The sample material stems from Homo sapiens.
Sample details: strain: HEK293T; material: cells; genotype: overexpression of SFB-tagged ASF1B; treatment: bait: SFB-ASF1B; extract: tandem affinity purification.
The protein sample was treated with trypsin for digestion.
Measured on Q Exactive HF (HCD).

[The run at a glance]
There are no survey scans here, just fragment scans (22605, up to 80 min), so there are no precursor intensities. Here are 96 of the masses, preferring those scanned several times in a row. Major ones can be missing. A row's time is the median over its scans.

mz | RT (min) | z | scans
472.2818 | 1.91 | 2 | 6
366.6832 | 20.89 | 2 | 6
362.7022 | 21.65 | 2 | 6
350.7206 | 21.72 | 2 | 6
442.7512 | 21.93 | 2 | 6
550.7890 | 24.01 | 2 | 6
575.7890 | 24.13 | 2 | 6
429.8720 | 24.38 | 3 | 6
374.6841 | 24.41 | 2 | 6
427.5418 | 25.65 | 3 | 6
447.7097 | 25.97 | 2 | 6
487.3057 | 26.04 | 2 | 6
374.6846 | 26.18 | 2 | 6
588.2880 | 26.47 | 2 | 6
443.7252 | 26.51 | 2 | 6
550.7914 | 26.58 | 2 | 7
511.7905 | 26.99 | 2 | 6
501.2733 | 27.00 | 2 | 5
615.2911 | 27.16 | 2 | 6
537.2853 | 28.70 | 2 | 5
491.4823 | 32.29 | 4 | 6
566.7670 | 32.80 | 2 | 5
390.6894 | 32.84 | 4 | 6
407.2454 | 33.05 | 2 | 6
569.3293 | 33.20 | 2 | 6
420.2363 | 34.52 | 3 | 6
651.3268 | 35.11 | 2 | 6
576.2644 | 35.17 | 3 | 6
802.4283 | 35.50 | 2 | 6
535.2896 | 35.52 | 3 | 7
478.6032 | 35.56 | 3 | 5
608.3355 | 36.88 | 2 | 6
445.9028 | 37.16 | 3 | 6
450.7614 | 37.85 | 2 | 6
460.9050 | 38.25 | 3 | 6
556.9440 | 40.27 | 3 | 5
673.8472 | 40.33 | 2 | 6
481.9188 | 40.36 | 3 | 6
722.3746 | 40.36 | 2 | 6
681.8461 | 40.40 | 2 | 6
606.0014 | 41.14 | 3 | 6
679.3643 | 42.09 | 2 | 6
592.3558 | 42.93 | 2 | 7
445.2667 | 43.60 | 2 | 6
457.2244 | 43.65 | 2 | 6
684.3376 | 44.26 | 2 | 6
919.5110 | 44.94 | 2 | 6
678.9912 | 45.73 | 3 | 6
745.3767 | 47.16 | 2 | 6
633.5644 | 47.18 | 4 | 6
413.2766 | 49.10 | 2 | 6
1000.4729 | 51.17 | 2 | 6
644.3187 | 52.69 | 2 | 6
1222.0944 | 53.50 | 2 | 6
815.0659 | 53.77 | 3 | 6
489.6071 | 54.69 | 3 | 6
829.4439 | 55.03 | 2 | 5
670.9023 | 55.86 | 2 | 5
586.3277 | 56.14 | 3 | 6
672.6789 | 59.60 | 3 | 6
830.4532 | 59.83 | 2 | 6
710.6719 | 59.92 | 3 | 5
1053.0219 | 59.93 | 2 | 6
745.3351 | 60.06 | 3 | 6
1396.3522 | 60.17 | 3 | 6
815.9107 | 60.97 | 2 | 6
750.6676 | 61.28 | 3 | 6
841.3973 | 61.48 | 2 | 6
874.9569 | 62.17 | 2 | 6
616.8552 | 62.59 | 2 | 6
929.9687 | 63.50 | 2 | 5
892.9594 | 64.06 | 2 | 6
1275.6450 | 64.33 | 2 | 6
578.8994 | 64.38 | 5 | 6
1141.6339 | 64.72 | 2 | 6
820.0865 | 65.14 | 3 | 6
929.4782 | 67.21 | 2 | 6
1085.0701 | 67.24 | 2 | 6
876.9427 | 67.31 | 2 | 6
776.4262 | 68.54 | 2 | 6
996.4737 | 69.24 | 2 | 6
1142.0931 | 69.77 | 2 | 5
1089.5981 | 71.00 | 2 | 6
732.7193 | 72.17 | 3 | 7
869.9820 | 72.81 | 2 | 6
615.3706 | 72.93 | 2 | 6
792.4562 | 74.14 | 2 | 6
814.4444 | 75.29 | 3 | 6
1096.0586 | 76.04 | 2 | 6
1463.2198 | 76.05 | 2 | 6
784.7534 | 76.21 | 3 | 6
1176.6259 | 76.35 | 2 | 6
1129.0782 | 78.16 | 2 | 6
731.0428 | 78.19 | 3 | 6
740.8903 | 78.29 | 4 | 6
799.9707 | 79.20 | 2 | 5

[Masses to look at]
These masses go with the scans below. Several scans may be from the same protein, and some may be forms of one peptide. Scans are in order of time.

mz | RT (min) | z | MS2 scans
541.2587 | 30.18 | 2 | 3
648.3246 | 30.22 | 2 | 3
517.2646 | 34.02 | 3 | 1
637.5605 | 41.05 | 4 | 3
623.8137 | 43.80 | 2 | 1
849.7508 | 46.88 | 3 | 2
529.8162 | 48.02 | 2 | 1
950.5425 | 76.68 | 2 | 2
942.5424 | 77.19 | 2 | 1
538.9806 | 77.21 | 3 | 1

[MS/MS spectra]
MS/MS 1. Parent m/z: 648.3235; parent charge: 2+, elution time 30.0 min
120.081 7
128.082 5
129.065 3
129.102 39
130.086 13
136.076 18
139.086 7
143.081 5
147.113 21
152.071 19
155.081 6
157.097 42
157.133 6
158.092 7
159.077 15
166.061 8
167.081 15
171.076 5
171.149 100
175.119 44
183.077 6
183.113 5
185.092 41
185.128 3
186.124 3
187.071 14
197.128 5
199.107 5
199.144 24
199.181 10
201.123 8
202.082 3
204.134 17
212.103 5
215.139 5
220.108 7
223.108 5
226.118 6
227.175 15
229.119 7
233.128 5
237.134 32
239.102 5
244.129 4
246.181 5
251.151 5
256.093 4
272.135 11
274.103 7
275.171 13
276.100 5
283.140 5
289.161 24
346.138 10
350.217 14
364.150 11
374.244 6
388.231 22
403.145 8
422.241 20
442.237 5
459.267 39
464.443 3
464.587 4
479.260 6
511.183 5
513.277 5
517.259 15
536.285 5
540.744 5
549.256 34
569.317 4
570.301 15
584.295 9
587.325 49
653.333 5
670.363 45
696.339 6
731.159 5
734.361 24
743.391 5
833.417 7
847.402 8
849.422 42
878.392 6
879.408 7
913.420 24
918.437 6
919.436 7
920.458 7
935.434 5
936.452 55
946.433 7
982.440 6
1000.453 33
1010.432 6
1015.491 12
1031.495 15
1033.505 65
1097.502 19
Labelled peaks:
m/z 136.076: immonium Y
m/z 158.092: y1-NH3
m/z 171.149: a2
m/z 175.119: y1
m/z 199.144: b2
m/z 272.135: y2-NH3
m/z 289.161: y2
m/z 388.231: y3
m/z 442.237: y4-NH3
m/z 459.267: y4
m/z 511.183: internal PSYM(+31.99)
m/z 540.744: y9-NH3²⁺
m/z 549.256: y9²⁺
m/z 570.301: y5-NH3
m/z 587.325: y5
m/z 913.420: y7
m/z 982.440: y8-H2O
m/z 1000.453: y8
m/z 1097.502: y9
Proposed sequence: VVPSYM(+31.99)QAVNR, probability 85%
Source protein: Importin-4 (IPO4, Q8TEX9)

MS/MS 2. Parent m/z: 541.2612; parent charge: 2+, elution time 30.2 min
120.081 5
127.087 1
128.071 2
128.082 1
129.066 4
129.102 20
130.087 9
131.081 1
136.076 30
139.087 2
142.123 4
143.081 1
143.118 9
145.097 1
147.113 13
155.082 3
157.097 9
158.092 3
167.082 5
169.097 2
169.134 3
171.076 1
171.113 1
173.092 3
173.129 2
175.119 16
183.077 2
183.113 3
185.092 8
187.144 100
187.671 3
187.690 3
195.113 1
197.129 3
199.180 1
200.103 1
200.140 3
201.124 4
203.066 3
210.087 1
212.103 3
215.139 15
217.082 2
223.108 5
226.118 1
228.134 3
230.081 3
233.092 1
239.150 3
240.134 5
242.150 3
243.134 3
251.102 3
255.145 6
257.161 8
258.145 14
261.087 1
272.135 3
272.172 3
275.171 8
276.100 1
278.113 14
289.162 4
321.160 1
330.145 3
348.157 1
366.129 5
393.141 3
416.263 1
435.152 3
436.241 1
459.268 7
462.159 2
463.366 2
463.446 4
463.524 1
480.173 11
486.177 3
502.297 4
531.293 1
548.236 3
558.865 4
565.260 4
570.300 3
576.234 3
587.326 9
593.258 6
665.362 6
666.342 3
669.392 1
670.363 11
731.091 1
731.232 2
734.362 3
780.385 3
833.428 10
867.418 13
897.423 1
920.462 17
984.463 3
Compared with scan 1, this peptide measures about 214.12 Da lighter. The peaks in common include scan 1's y1, y2, y4 and y5.
Labelled peaks:
m/z 136.076: immonium Y
m/z 157.097: a2
m/z 158.092: y1-NH3
m/z 167.082: b2-H2O
m/z 175.119: y1
m/z 185.092: b2
m/z 272.135: y2-NH3
m/z 289.162: y2
m/z 330.145: b3-H2O
m/z 348.157: b3
m/z 459.268: y4
m/z 570.300: y5-NH3
m/z 587.326: y5
m/z 670.363: y6-CH4SO
m/z 734.362: y6
m/z 833.428: y7-CH4SO
m/z 897.423: y7
m/z 920.462: y8-CH4SO
m/z 984.463: y8
Proposed sequence: PSYM(+15.99)QAVNR, probability 99%
Source protein: Importin-4 (IPO4, Q8TEX9)

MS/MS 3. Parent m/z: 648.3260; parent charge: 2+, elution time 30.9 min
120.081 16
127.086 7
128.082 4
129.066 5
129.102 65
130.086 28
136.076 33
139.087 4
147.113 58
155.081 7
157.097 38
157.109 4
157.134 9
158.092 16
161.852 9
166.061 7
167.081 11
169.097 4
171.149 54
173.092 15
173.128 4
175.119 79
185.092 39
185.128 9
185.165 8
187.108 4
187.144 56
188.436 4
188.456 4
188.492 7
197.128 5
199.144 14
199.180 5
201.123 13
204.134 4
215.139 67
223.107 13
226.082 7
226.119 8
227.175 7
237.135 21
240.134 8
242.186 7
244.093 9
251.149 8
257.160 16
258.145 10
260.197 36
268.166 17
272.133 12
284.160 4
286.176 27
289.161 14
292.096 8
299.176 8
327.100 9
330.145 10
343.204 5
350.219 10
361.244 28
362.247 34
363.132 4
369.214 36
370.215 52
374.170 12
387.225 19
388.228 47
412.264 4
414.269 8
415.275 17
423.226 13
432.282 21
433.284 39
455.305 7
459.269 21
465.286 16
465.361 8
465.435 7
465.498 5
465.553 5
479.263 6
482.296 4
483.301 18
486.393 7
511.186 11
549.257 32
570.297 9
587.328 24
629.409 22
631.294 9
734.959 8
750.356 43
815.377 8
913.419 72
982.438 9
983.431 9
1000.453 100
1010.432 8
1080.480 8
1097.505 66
The same precursor as scan 1. Shared peaks include scan 1's y2, y3, y4, y5, y7, y8, y9 and y9²⁺.
Labelled peaks:
m/z 136.076: immonium Y
m/z 157.109: y1-H2O
m/z 158.092: y1-NH3
m/z 171.149: a2
m/z 175.119: y1
m/z 199.144: b2
m/z 272.133: y2-NH3
m/z 284.160: internal VPS
m/z 289.161: y2
m/z 363.132: internal M(+31.99)QA
m/z 388.228: y3
m/z 459.269: y4
m/z 511.186: internal PSYM(+31.99)
m/z 549.257: y9²⁺
m/z 570.297: y5-NH3
m/z 587.328: y5
m/z 750.356: y6
m/z 913.419: y7
m/z 982.438: y8-H2O
m/z 983.431: y8-NH3
m/z 1000.453: y8
m/z 1080.480: y9-NH3
m/z 1097.505: y9
Proposed sequence: VVPSYM(+31.99)QAVNR, probability 90%
Source protein: Importin-4 (IPO4, Q8TEX9)

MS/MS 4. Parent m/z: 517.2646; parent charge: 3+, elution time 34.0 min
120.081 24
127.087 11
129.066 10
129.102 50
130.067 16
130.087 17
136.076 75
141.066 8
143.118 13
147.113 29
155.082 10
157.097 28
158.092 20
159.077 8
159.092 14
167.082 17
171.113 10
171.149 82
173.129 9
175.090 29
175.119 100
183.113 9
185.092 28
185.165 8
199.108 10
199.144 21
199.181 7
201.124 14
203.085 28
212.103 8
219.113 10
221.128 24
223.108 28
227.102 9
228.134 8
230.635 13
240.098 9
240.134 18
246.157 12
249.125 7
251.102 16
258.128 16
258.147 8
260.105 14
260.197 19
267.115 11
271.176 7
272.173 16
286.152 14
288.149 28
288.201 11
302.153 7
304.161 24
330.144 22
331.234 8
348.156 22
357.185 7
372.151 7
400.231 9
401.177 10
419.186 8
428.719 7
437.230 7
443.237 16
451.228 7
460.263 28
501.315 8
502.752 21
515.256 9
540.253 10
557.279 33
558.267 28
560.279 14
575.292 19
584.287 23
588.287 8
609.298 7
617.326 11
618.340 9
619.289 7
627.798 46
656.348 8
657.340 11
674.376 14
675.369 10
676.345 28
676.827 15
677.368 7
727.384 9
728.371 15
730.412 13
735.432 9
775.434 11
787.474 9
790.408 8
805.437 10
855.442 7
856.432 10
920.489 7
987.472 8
Labelled peaks:
m/z 136.076: immonium Y
m/z 143.118: internal AV-CO
m/z 157.097: internal PS-CO
m/z 158.092: y1-NH3
m/z 167.082: internal PS-H2O
m/z 171.113: internal AV
m/z 171.149: a2
m/z 175.119: y1
m/z 185.092: internal PS
m/z 199.144: b2
m/z 223.108: internal SY-CO
m/z 230.635: y3²⁺
m/z 251.102: internal SY
m/z 260.105: internal MQ
m/z 286.152: y2-H2O
m/z 288.149: y4²⁺
m/z 304.161: y2
m/z 330.144: internal PSY-H2O
m/z 348.156: internal PSY
m/z 401.177: internal N(+0.98)RE
m/z 428.719: y7-NH3²⁺
m/z 437.230: y7²⁺
m/z 443.237: y3-NH3
m/z 460.263: y3
m/z 502.752: y8²⁺
m/z 557.279: y4-H2O
m/z 558.267: y4-NH3
m/z 575.292: y4
m/z 584.287: y9²⁺
m/z 619.289: y10-NH3²⁺
m/z 627.798: y10²⁺
m/z 656.348: y5-H2O
m/z 727.384: y6-H2O
m/z 728.371: y6-NH3
m/z 855.442: y7-H2O
m/z 856.432: y7-NH3
m/z 987.472: y8-NH3
Proposed sequence: VVPSYMQAVN(+0.98)RER, probability 99%
Source protein: Importin-4 (IPO4, Q8TEX9)

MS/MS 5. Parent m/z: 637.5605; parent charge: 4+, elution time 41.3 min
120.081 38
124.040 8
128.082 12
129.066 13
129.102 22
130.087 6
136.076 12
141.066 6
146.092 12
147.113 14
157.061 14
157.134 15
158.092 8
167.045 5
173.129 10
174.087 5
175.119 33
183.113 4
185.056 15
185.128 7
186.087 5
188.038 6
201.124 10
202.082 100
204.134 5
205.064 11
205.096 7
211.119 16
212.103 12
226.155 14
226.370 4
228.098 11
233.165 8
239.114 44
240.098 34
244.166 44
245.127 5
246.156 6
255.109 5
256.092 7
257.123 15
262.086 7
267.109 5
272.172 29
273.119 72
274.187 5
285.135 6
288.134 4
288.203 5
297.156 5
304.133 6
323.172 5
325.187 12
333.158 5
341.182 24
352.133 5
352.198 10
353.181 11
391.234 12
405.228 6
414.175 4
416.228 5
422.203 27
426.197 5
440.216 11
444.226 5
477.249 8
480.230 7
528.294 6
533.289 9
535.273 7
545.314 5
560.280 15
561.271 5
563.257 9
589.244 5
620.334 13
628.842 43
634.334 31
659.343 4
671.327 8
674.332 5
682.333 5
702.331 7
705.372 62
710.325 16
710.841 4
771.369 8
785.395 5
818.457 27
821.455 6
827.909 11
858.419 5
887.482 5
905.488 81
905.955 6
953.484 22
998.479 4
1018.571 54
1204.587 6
Labelled peaks:
m/z 120.081: immonium F
m/z 129.102: y1-H2O
m/z 130.087: y1-NH3
m/z 147.113: y1
m/z 174.087: a2
m/z 185.056: b2-NH3
m/z 202.082: b2
m/z 226.155: y2-H2O
m/z 244.166: y2
m/z 245.127: a3
m/z 255.109: b3-H2O
m/z 256.092: b3-NH3
m/z 262.086: internal GM(+15.99)G
m/z 273.119: b3
m/z 297.156: internal PAQ
m/z 304.133: internal M(+15.99)GV
m/z 352.133: internal FGM(+15.99)
m/z 391.234: y3
m/z 414.175: internal EHF
m/z 426.197: internal PAQE
m/z 477.249: y8²⁺
m/z 528.294: y4
m/z 563.257: internal PAQEH
m/z 671.327: y12²⁺
m/z 710.325: internal PAQEHF
m/z 771.369: y14²⁺
m/z 785.395: y6
m/z 827.909: y15²⁺
m/z 905.955: y17²⁺
m/z 953.484: y8
m/z 1204.587: y11
Proposed sequence: SNAIFGM(+15.99)GVLAEHGGHPAQEHFPK, probability 99%
Source protein: Importin-4 (IPO4, Q8TEX9)
Probably mixed in: QQISLATQMVR (2+, m/z 637.85): y1 175.119, b2 257.123, y2 274.187, y3 405.228, y4 533.289, y5 634.334, y6 705.372, y7 818.457, y8 905.488, y9 1018.571

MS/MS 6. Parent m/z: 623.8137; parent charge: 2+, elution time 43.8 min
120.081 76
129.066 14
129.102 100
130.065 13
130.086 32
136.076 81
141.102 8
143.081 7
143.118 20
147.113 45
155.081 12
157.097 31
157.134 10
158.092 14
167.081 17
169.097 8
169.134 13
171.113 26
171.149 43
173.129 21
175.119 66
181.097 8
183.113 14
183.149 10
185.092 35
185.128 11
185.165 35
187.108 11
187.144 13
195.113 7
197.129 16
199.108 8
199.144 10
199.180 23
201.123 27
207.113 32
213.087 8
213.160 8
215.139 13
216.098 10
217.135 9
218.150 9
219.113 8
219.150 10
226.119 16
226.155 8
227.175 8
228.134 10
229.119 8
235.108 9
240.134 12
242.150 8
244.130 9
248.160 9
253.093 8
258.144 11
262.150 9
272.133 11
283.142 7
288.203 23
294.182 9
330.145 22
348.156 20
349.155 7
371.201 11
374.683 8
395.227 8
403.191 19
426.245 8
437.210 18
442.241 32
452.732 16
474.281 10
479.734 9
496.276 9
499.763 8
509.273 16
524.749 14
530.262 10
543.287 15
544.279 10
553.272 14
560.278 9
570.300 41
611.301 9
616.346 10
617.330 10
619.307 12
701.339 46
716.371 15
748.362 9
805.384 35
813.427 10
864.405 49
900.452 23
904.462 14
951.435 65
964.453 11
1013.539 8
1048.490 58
Against scan 1, this peptide measures about 49.02 Da lighter. Shared peaks include scan 1's b2 and y1. Moved by the same mass, divided by the ion's charge: scan 1's y7 to 864.405, y8 to 951.435, y9 to 1048.490, y9²⁺ to 524.749.
Labelled peaks:
m/z 136.076: immonium Y
m/z 158.092: y1-NH3
m/z 171.149: a2
m/z 175.119: y1
m/z 199.144: b2
m/z 272.133: y2
m/z 330.145: internal PSY-H2O
m/z 348.156: internal PSY
m/z 371.201: y3
m/z 442.241: y4
m/z 524.749: y9²⁺
m/z 553.272: y5-NH3
m/z 570.300: y5
m/z 701.339: y6
m/z 805.384: b7
m/z 864.405: y7
m/z 951.435: y8
m/z 1048.490: y9
Proposed sequence: VVPSYMQAVN(-17.03)R, probability 70%
Source protein: Importin-4 (IPO4, Q8TEX9), if the peptide is right

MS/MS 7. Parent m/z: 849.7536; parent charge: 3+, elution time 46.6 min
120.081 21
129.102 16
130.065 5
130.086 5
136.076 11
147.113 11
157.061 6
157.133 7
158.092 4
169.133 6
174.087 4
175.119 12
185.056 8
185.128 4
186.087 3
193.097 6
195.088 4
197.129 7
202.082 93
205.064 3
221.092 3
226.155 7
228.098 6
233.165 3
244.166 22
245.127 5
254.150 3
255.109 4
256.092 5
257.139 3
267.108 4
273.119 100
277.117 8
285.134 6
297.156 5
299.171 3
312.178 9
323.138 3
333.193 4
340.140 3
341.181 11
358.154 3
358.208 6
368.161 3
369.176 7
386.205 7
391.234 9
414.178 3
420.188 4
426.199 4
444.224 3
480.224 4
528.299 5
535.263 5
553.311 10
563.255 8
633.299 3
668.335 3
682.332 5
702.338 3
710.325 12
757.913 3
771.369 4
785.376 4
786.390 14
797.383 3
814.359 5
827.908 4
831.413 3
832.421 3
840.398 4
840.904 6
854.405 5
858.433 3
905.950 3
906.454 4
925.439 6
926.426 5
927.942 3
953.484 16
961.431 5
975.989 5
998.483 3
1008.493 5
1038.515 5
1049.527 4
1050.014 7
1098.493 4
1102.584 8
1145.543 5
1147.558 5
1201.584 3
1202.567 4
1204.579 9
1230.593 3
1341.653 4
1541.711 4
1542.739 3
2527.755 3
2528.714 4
Same neutral mass as scan 5, in a different charge state, but 5 min later. The peaks in common include that scan's y2, y3, y4, y8, y11, y14²⁺, y15²⁺ and y17²⁺.
Labelled peaks:
m/z 120.081: immonium F
m/z 129.102: y1-H2O
m/z 130.086: y1-NH3
m/z 147.113: y1
m/z 157.133: internal AI-CO
m/z 158.092: internal NA-CO
m/z 174.087: a2
m/z 185.056: b2-NH3
m/z 185.128: internal AI
m/z 186.087: internal NA
m/z 195.088: internal HG
m/z 202.082: b2
m/z 205.064: internal GM(+15.99)
m/z 226.155: y2-H2O
m/z 244.166: y2
m/z 245.127: a3
m/z 255.109: b3-H2O
m/z 256.092: b3-NH3
m/z 257.139: internal HF-CO
m/z 267.108: internal EH
m/z 273.119: b3
m/z 285.134: internal HF
m/z 297.156: internal PAQ
m/z 299.171: internal NAI
m/z 358.208: a4
m/z 369.176: b4-NH3
m/z 386.205: b4
m/z 391.234: y3
m/z 414.178: internal EHF
m/z 426.199: internal PAQE
m/z 528.299: y4
m/z 563.255: internal PAQEH
m/z 710.325: internal PAQEHF
m/z 771.369: y14²⁺
m/z 827.908: y15²⁺
m/z 905.950: y17²⁺
m/z 906.454: y17²⁺ M+1
m/z 953.484: y8
m/z 1147.558: y10
m/z 1204.579: y11
m/z 1230.593: y23²⁺
m/z 1341.653: y12
m/z 1541.711: y14
Proposed sequence: SNAIFGM(+15.99)GVLAEHGGHPAQEHFPK, probability 99%
Source protein: Importin-4 (IPO4, Q8TEX9)

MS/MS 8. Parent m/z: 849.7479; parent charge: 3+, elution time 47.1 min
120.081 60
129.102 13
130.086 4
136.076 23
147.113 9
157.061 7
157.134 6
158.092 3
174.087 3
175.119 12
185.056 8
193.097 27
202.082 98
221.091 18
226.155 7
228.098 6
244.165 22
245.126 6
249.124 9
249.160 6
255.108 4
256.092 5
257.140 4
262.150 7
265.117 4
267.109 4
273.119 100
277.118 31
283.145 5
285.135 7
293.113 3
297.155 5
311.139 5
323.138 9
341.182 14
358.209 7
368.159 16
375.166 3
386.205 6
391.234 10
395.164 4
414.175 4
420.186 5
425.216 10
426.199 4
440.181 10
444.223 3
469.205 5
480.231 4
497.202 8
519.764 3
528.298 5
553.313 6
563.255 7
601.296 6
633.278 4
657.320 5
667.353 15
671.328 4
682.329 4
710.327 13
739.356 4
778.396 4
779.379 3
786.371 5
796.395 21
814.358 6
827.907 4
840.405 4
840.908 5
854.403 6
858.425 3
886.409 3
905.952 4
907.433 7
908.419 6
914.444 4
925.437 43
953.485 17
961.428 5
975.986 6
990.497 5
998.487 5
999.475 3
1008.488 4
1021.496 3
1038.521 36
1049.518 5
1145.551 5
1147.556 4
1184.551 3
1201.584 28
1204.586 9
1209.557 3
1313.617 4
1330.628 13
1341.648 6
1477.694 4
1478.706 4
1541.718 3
Same neutral mass as scan 5, at another charge, but 6 min later. Recurring here: scan 5's y2, y3, y4, y8, y11, y12²⁺, y15²⁺ and y17²⁺.
Labelled peaks:
m/z 120.081: immonium F
m/z 129.102: y1-H2O
m/z 130.086: y1-NH3
m/z 147.113: y1
m/z 174.087: a2
m/z 185.056: b2-NH3
m/z 202.082: b2
m/z 226.155: y2-H2O
m/z 244.165: y2
m/z 245.126: a3
m/z 255.108: b3-H2O
m/z 256.092: b3-NH3
m/z 273.119: b3
m/z 297.155: internal PAQ
m/z 358.209: a4
m/z 386.205: b4
m/z 391.234: y3
m/z 414.175: internal EHF
m/z 426.199: internal PAQE
m/z 528.298: y4
m/z 563.255: internal PAQEH
m/z 671.328: y12²⁺
m/z 710.327: internal PAQEHF
m/z 827.907: y15²⁺
m/z 905.952: y17²⁺
m/z 953.485: y8
m/z 999.475: y19-NH3²⁺
m/z 1147.556: y10
m/z 1204.586: y11
m/z 1341.648: y12
m/z 1541.718: y14
Proposed sequence: SNAIFGM(+15.99)GVLAEHGGHPAQEHFPK, probability 98%
Source protein: Importin-4 (IPO4, Q8TEX9)

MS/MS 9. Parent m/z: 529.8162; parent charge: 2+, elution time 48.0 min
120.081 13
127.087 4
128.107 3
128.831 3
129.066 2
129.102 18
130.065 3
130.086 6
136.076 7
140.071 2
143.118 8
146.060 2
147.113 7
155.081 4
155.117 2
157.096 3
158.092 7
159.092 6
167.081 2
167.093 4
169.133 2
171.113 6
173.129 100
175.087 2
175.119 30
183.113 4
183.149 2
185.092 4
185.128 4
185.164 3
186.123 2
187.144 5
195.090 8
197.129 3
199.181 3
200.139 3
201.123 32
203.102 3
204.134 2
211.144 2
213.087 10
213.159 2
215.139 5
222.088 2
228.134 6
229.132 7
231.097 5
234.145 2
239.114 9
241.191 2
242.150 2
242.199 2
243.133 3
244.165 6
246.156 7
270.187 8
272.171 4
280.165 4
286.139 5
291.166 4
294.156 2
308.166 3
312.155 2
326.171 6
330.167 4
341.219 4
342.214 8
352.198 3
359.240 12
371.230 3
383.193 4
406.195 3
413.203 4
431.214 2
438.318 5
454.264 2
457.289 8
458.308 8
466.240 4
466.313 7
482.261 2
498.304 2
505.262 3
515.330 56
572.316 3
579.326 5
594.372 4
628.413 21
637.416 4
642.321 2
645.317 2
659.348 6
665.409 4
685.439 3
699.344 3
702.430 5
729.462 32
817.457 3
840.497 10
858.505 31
Labelled peaks:
m/z 129.102: internal GV-CO
m/z 143.118: internal LG-CO
m/z 157.096: internal GV
m/z 158.092: y1-NH3
m/z 171.113: internal LG
m/z 173.129: a2
m/z 175.119: y1
m/z 183.113: b2-H2O
m/z 185.128: internal LA
m/z 185.164: internal VL-CO
m/z 187.144: internal TL-CO
m/z 197.129: internal TL-H2O
m/z 201.123: b2
m/z 203.102: internal ET-CO
m/z 213.087: internal ET-H2O
m/z 213.159: internal VL
m/z 215.139: internal TL
m/z 229.132: y2-NH3
m/z 231.097: internal ET
m/z 243.133: internal LE
m/z 246.156: y2
m/z 312.155: b3-H2O
m/z 330.167: b3
m/z 341.219: internal GVLA
m/z 342.214: y3-NH3
m/z 359.240: y3
m/z 371.230: internal TLGV
m/z 413.203: b4-H2O
m/z 431.214: b4
m/z 458.308: y4
m/z 498.304: y5-NH3
m/z 515.330: y5
m/z 628.413: y6
m/z 729.462: y7
m/z 840.497: y8-H2O
m/z 858.505: y8
Proposed sequence: SLETLGVLAR, probability 99%
Source protein: Importin-4 (IPO4, Q8TEX9)

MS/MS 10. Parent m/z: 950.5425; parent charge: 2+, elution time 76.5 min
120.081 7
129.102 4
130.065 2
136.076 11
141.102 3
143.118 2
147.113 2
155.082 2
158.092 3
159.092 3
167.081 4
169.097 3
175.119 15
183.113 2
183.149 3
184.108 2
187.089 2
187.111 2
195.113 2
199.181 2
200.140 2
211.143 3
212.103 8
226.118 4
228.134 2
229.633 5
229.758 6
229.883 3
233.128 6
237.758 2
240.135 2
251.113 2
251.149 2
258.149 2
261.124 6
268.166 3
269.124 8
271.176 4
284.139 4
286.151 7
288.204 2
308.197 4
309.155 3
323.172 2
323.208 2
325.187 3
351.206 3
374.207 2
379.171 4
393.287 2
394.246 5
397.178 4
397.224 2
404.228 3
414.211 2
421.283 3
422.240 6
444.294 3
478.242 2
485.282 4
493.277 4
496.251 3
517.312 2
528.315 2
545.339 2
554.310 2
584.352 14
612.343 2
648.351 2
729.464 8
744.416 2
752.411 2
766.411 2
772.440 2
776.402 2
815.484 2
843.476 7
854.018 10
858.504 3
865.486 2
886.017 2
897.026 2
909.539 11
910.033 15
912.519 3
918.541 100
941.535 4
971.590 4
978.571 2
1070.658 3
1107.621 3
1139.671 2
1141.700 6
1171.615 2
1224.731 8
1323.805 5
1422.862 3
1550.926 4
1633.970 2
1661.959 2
Labelled peaks:
m/z 158.092: y1-NH3
m/z 175.119: y1
m/z 269.124: b2-NH3
m/z 271.176: y2-NH3
m/z 286.151: b2
m/z 288.204: y2
m/z 414.211: b3
m/z 444.294: y4
m/z 496.251: b4-NH3
m/z 528.315: y5-NH3
m/z 545.339: y5
m/z 584.352: a5
m/z 612.343: b5
m/z 729.464: y7
m/z 854.018: y16-CH4SO²⁺
m/z 858.504: y8
m/z 865.486: b8-CH4SO
m/z 886.017: y16²⁺
m/z 918.541: precursor-CH4SO²⁺
m/z 941.535: precursor-H2O²⁺
m/z 971.590: y9
m/z 978.571: b9-CH4SO
m/z 1070.658: y10
m/z 1107.621: b10-CH4SO
m/z 1141.700: y11
m/z 1171.615: b10
m/z 1224.731: y12-CH4SO
m/z 1323.805: y13-CH4SO
m/z 1422.862: y14-CH4SO
m/z 1550.926: y15-CH4SO
m/z 1661.959: b16-CH4SO
Proposed sequence: ERQVVM(+15.99)AVLEALTGVLR, probability 99%
Source protein: Importin-4 (IPO4, Q8TEX9)

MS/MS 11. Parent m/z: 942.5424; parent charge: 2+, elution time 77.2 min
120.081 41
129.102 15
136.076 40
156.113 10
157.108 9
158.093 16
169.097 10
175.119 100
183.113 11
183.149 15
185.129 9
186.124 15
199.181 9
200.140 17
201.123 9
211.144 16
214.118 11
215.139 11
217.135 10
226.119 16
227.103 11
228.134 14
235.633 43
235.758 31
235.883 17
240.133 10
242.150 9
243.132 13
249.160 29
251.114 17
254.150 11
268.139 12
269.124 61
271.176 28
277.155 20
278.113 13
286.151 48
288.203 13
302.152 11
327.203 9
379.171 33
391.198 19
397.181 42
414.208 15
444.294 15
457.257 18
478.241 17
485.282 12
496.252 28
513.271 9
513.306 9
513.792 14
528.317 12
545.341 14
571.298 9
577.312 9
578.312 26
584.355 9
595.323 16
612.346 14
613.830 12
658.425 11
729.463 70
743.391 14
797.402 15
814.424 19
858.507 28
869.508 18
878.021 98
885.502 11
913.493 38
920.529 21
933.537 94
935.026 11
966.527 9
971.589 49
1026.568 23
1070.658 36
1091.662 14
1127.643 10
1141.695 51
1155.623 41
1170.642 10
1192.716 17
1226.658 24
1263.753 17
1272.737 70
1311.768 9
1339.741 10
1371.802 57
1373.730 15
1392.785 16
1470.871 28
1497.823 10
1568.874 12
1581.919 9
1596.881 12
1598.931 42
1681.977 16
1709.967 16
Against scan 10, the neutral mass is about 16.00 Da lighter. Recurring here: that scan's y2, y4, y5, y7, y8, y9, y10 and y11. Shifted by that mass, divided by the ion's charge: that scan's b10 to 1155.623, y16²⁺ to 878.021.
Labelled peaks:
m/z 157.108: y1-H2O
m/z 158.093: y1-NH3
m/z 175.119: y1
m/z 185.129: internal AL
m/z 200.140: internal QV-CO
m/z 215.139: internal LT
m/z 228.134: internal QV
m/z 243.132: internal LE
m/z 268.139: b2-H2O
m/z 269.124: b2-NH3
m/z 271.176: y2-NH3
m/z 286.151: b2
m/z 288.203: y2
m/z 302.152: internal VMA
m/z 327.203: internal QVV
m/z 397.181: b3-NH3
m/z 414.208: b3
m/z 444.294: y4
m/z 496.252: b4-NH3
m/z 513.792: b9²⁺
m/z 528.317: y5-NH3
m/z 545.341: y5
m/z 578.312: b10²⁺
m/z 584.355: a5
m/z 595.323: b5-NH3
m/z 612.346: b5
m/z 613.830: b11²⁺
m/z 658.425: y6
m/z 729.463: y7
m/z 743.391: b6
m/z 797.402: b7-NH3
m/z 814.424: b7
m/z 858.507: y8
m/z 869.508: y16-NH3²⁺
m/z 878.021: y16²⁺
m/z 885.502: a8
m/z 913.493: b8
m/z 933.537: precursor-H2O²⁺
m/z 971.589: y9
m/z 1026.568: b9
m/z 1070.658: y10
m/z 1141.695: y11
m/z 1155.623: b10
m/z 1226.658: b11
m/z 1272.737: y12
m/z 1339.741: b12
m/z 1371.802: y13
m/z 1470.871: y14
m/z 1497.823: b14
m/z 1568.874: a15
m/z 1596.881: b15
m/z 1598.931: y15
m/z 1681.977: a16
m/z 1709.967: b16
Proposed sequence: ERQVVMAVLEALTGVLR, probability 99%
Source protein: Importin-4 (IPO4, Q8TEX9)

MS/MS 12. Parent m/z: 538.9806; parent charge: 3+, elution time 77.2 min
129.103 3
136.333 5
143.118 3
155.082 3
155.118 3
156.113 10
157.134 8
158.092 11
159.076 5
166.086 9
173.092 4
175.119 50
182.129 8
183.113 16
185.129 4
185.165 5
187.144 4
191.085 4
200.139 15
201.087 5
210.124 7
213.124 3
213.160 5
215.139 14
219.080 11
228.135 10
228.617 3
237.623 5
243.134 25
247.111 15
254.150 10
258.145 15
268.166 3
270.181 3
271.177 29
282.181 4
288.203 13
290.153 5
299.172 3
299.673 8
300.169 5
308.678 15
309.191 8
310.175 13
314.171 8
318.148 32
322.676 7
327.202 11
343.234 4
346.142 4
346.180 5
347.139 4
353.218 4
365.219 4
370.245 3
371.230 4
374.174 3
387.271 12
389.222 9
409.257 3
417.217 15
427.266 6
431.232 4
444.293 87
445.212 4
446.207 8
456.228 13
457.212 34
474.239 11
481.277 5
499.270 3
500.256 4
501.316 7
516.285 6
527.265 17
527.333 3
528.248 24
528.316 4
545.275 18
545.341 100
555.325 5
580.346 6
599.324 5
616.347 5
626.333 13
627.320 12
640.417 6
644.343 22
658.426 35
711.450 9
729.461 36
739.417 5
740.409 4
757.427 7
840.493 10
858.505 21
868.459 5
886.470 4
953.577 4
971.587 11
Against scan 10, the neutral mass is about 285.15 Da lighter. Shared peaks include that scan's y1, y2, y4, y5, y7, y8 and y9. Shifted by that mass: that scan's b5 to 327.202 (b3 here), b10 to 886.470 (b8 here).
Labelled peaks:
m/z 157.134: internal AL-CO
m/z 158.092: y1-NH3
m/z 159.076: internal TG
m/z 173.092: internal EA-CO
m/z 175.119: y1
m/z 185.129: internal AL
m/z 185.165: internal VL-CO
m/z 187.144: internal LT-CO
m/z 191.085: internal M(+15.99)A-CO
m/z 200.139: a2
m/z 201.087: internal EA
m/z 210.124: b2-H2O
m/z 213.160: internal VL
m/z 215.139: internal LT
m/z 219.080: internal M(+15.99)A
m/z 228.135: b2
m/z 243.134: internal LE
m/z 247.111: internal VM(+15.99)
m/z 258.145: internal TGV
m/z 270.181: internal GVL
m/z 271.177: y2-NH3
m/z 288.203: y2
m/z 309.191: b3-H2O
m/z 310.175: b3-NH3
m/z 314.171: internal LEA
m/z 318.148: internal VM(+15.99)A
m/z 327.202: b3
m/z 346.180: internal VVM(+15.99)
m/z 370.245: y3-NH3
m/z 371.230: internal LTGV
m/z 387.271: y3
m/z 417.217: internal VVM(+15.99)A
m/z 427.266: y4-NH3
m/z 431.232: internal M(+15.99)AVL
m/z 444.293: y4
m/z 456.228: b4-H2O
m/z 457.212: b4-NH3
m/z 474.239: b4
m/z 481.277: b5-CH4SO
m/z 527.265: b5-H2O
m/z 527.333: y5-H2O
m/z 528.248: b5-NH3
m/z 528.316: y5-NH3
m/z 545.275: b5
m/z 545.341: y5
m/z 580.346: b6-CH4SO
m/z 616.347: a6
m/z 626.333: b6-H2O
m/z 627.320: b6-NH3
m/z 640.417: y6-H2O
m/z 644.343: b6
m/z 658.426: y6
m/z 711.450: y7-H2O
m/z 729.461: y7
m/z 739.417: b7-H2O
m/z 757.427: b7
m/z 840.493: y8-H2O
m/z 858.505: y8
m/z 868.459: b8-H2O
m/z 886.470: b8
m/z 953.577: y9-H2O
m/z 971.587: y9
Proposed sequence: QVVM(+15.99)AVLEALTGVLR, probability 99%
Source protein: Importin-4 (IPO4, Q8TEX9)

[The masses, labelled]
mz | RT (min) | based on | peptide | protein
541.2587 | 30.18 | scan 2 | PSYM(+15.99)QAVNR | IPO4
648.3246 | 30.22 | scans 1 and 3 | VVPSYM(+31.99)QAVNR | IPO4
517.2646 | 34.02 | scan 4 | VVPSYMQAVN(+0.98)RER | IPO4
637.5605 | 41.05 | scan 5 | SNAIFGM(+15.99)GVLAEHGGHPAQEHFPK | IPO4
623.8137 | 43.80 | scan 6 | VVPSYMQAVN(-17.03)R (uncertain) | IPO4, if the peptide is right
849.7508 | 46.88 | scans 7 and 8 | SNAIFGM(+15.99)GVLAEHGGHPAQEHFPK | IPO4
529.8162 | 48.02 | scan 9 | SLETLGVLAR | IPO4
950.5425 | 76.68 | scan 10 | ERQVVM(+15.99)AVLEALTGVLR | IPO4
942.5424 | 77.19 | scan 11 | ERQVVMAVLEALTGVLR | IPO4
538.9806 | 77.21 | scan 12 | QVVM(+15.99)AVLEALTGVLR | IPO4

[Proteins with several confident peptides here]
- Scans 1, 2, 3, 4, 5, 7, 8, 9, 10, 11 and 12: 7 peptides of Importin-4 (IPO4, Q8TEX9). These scans cover residues 544-553, 751-780 and 917-940 of its 1081 residues. Scan 6 may belong here too.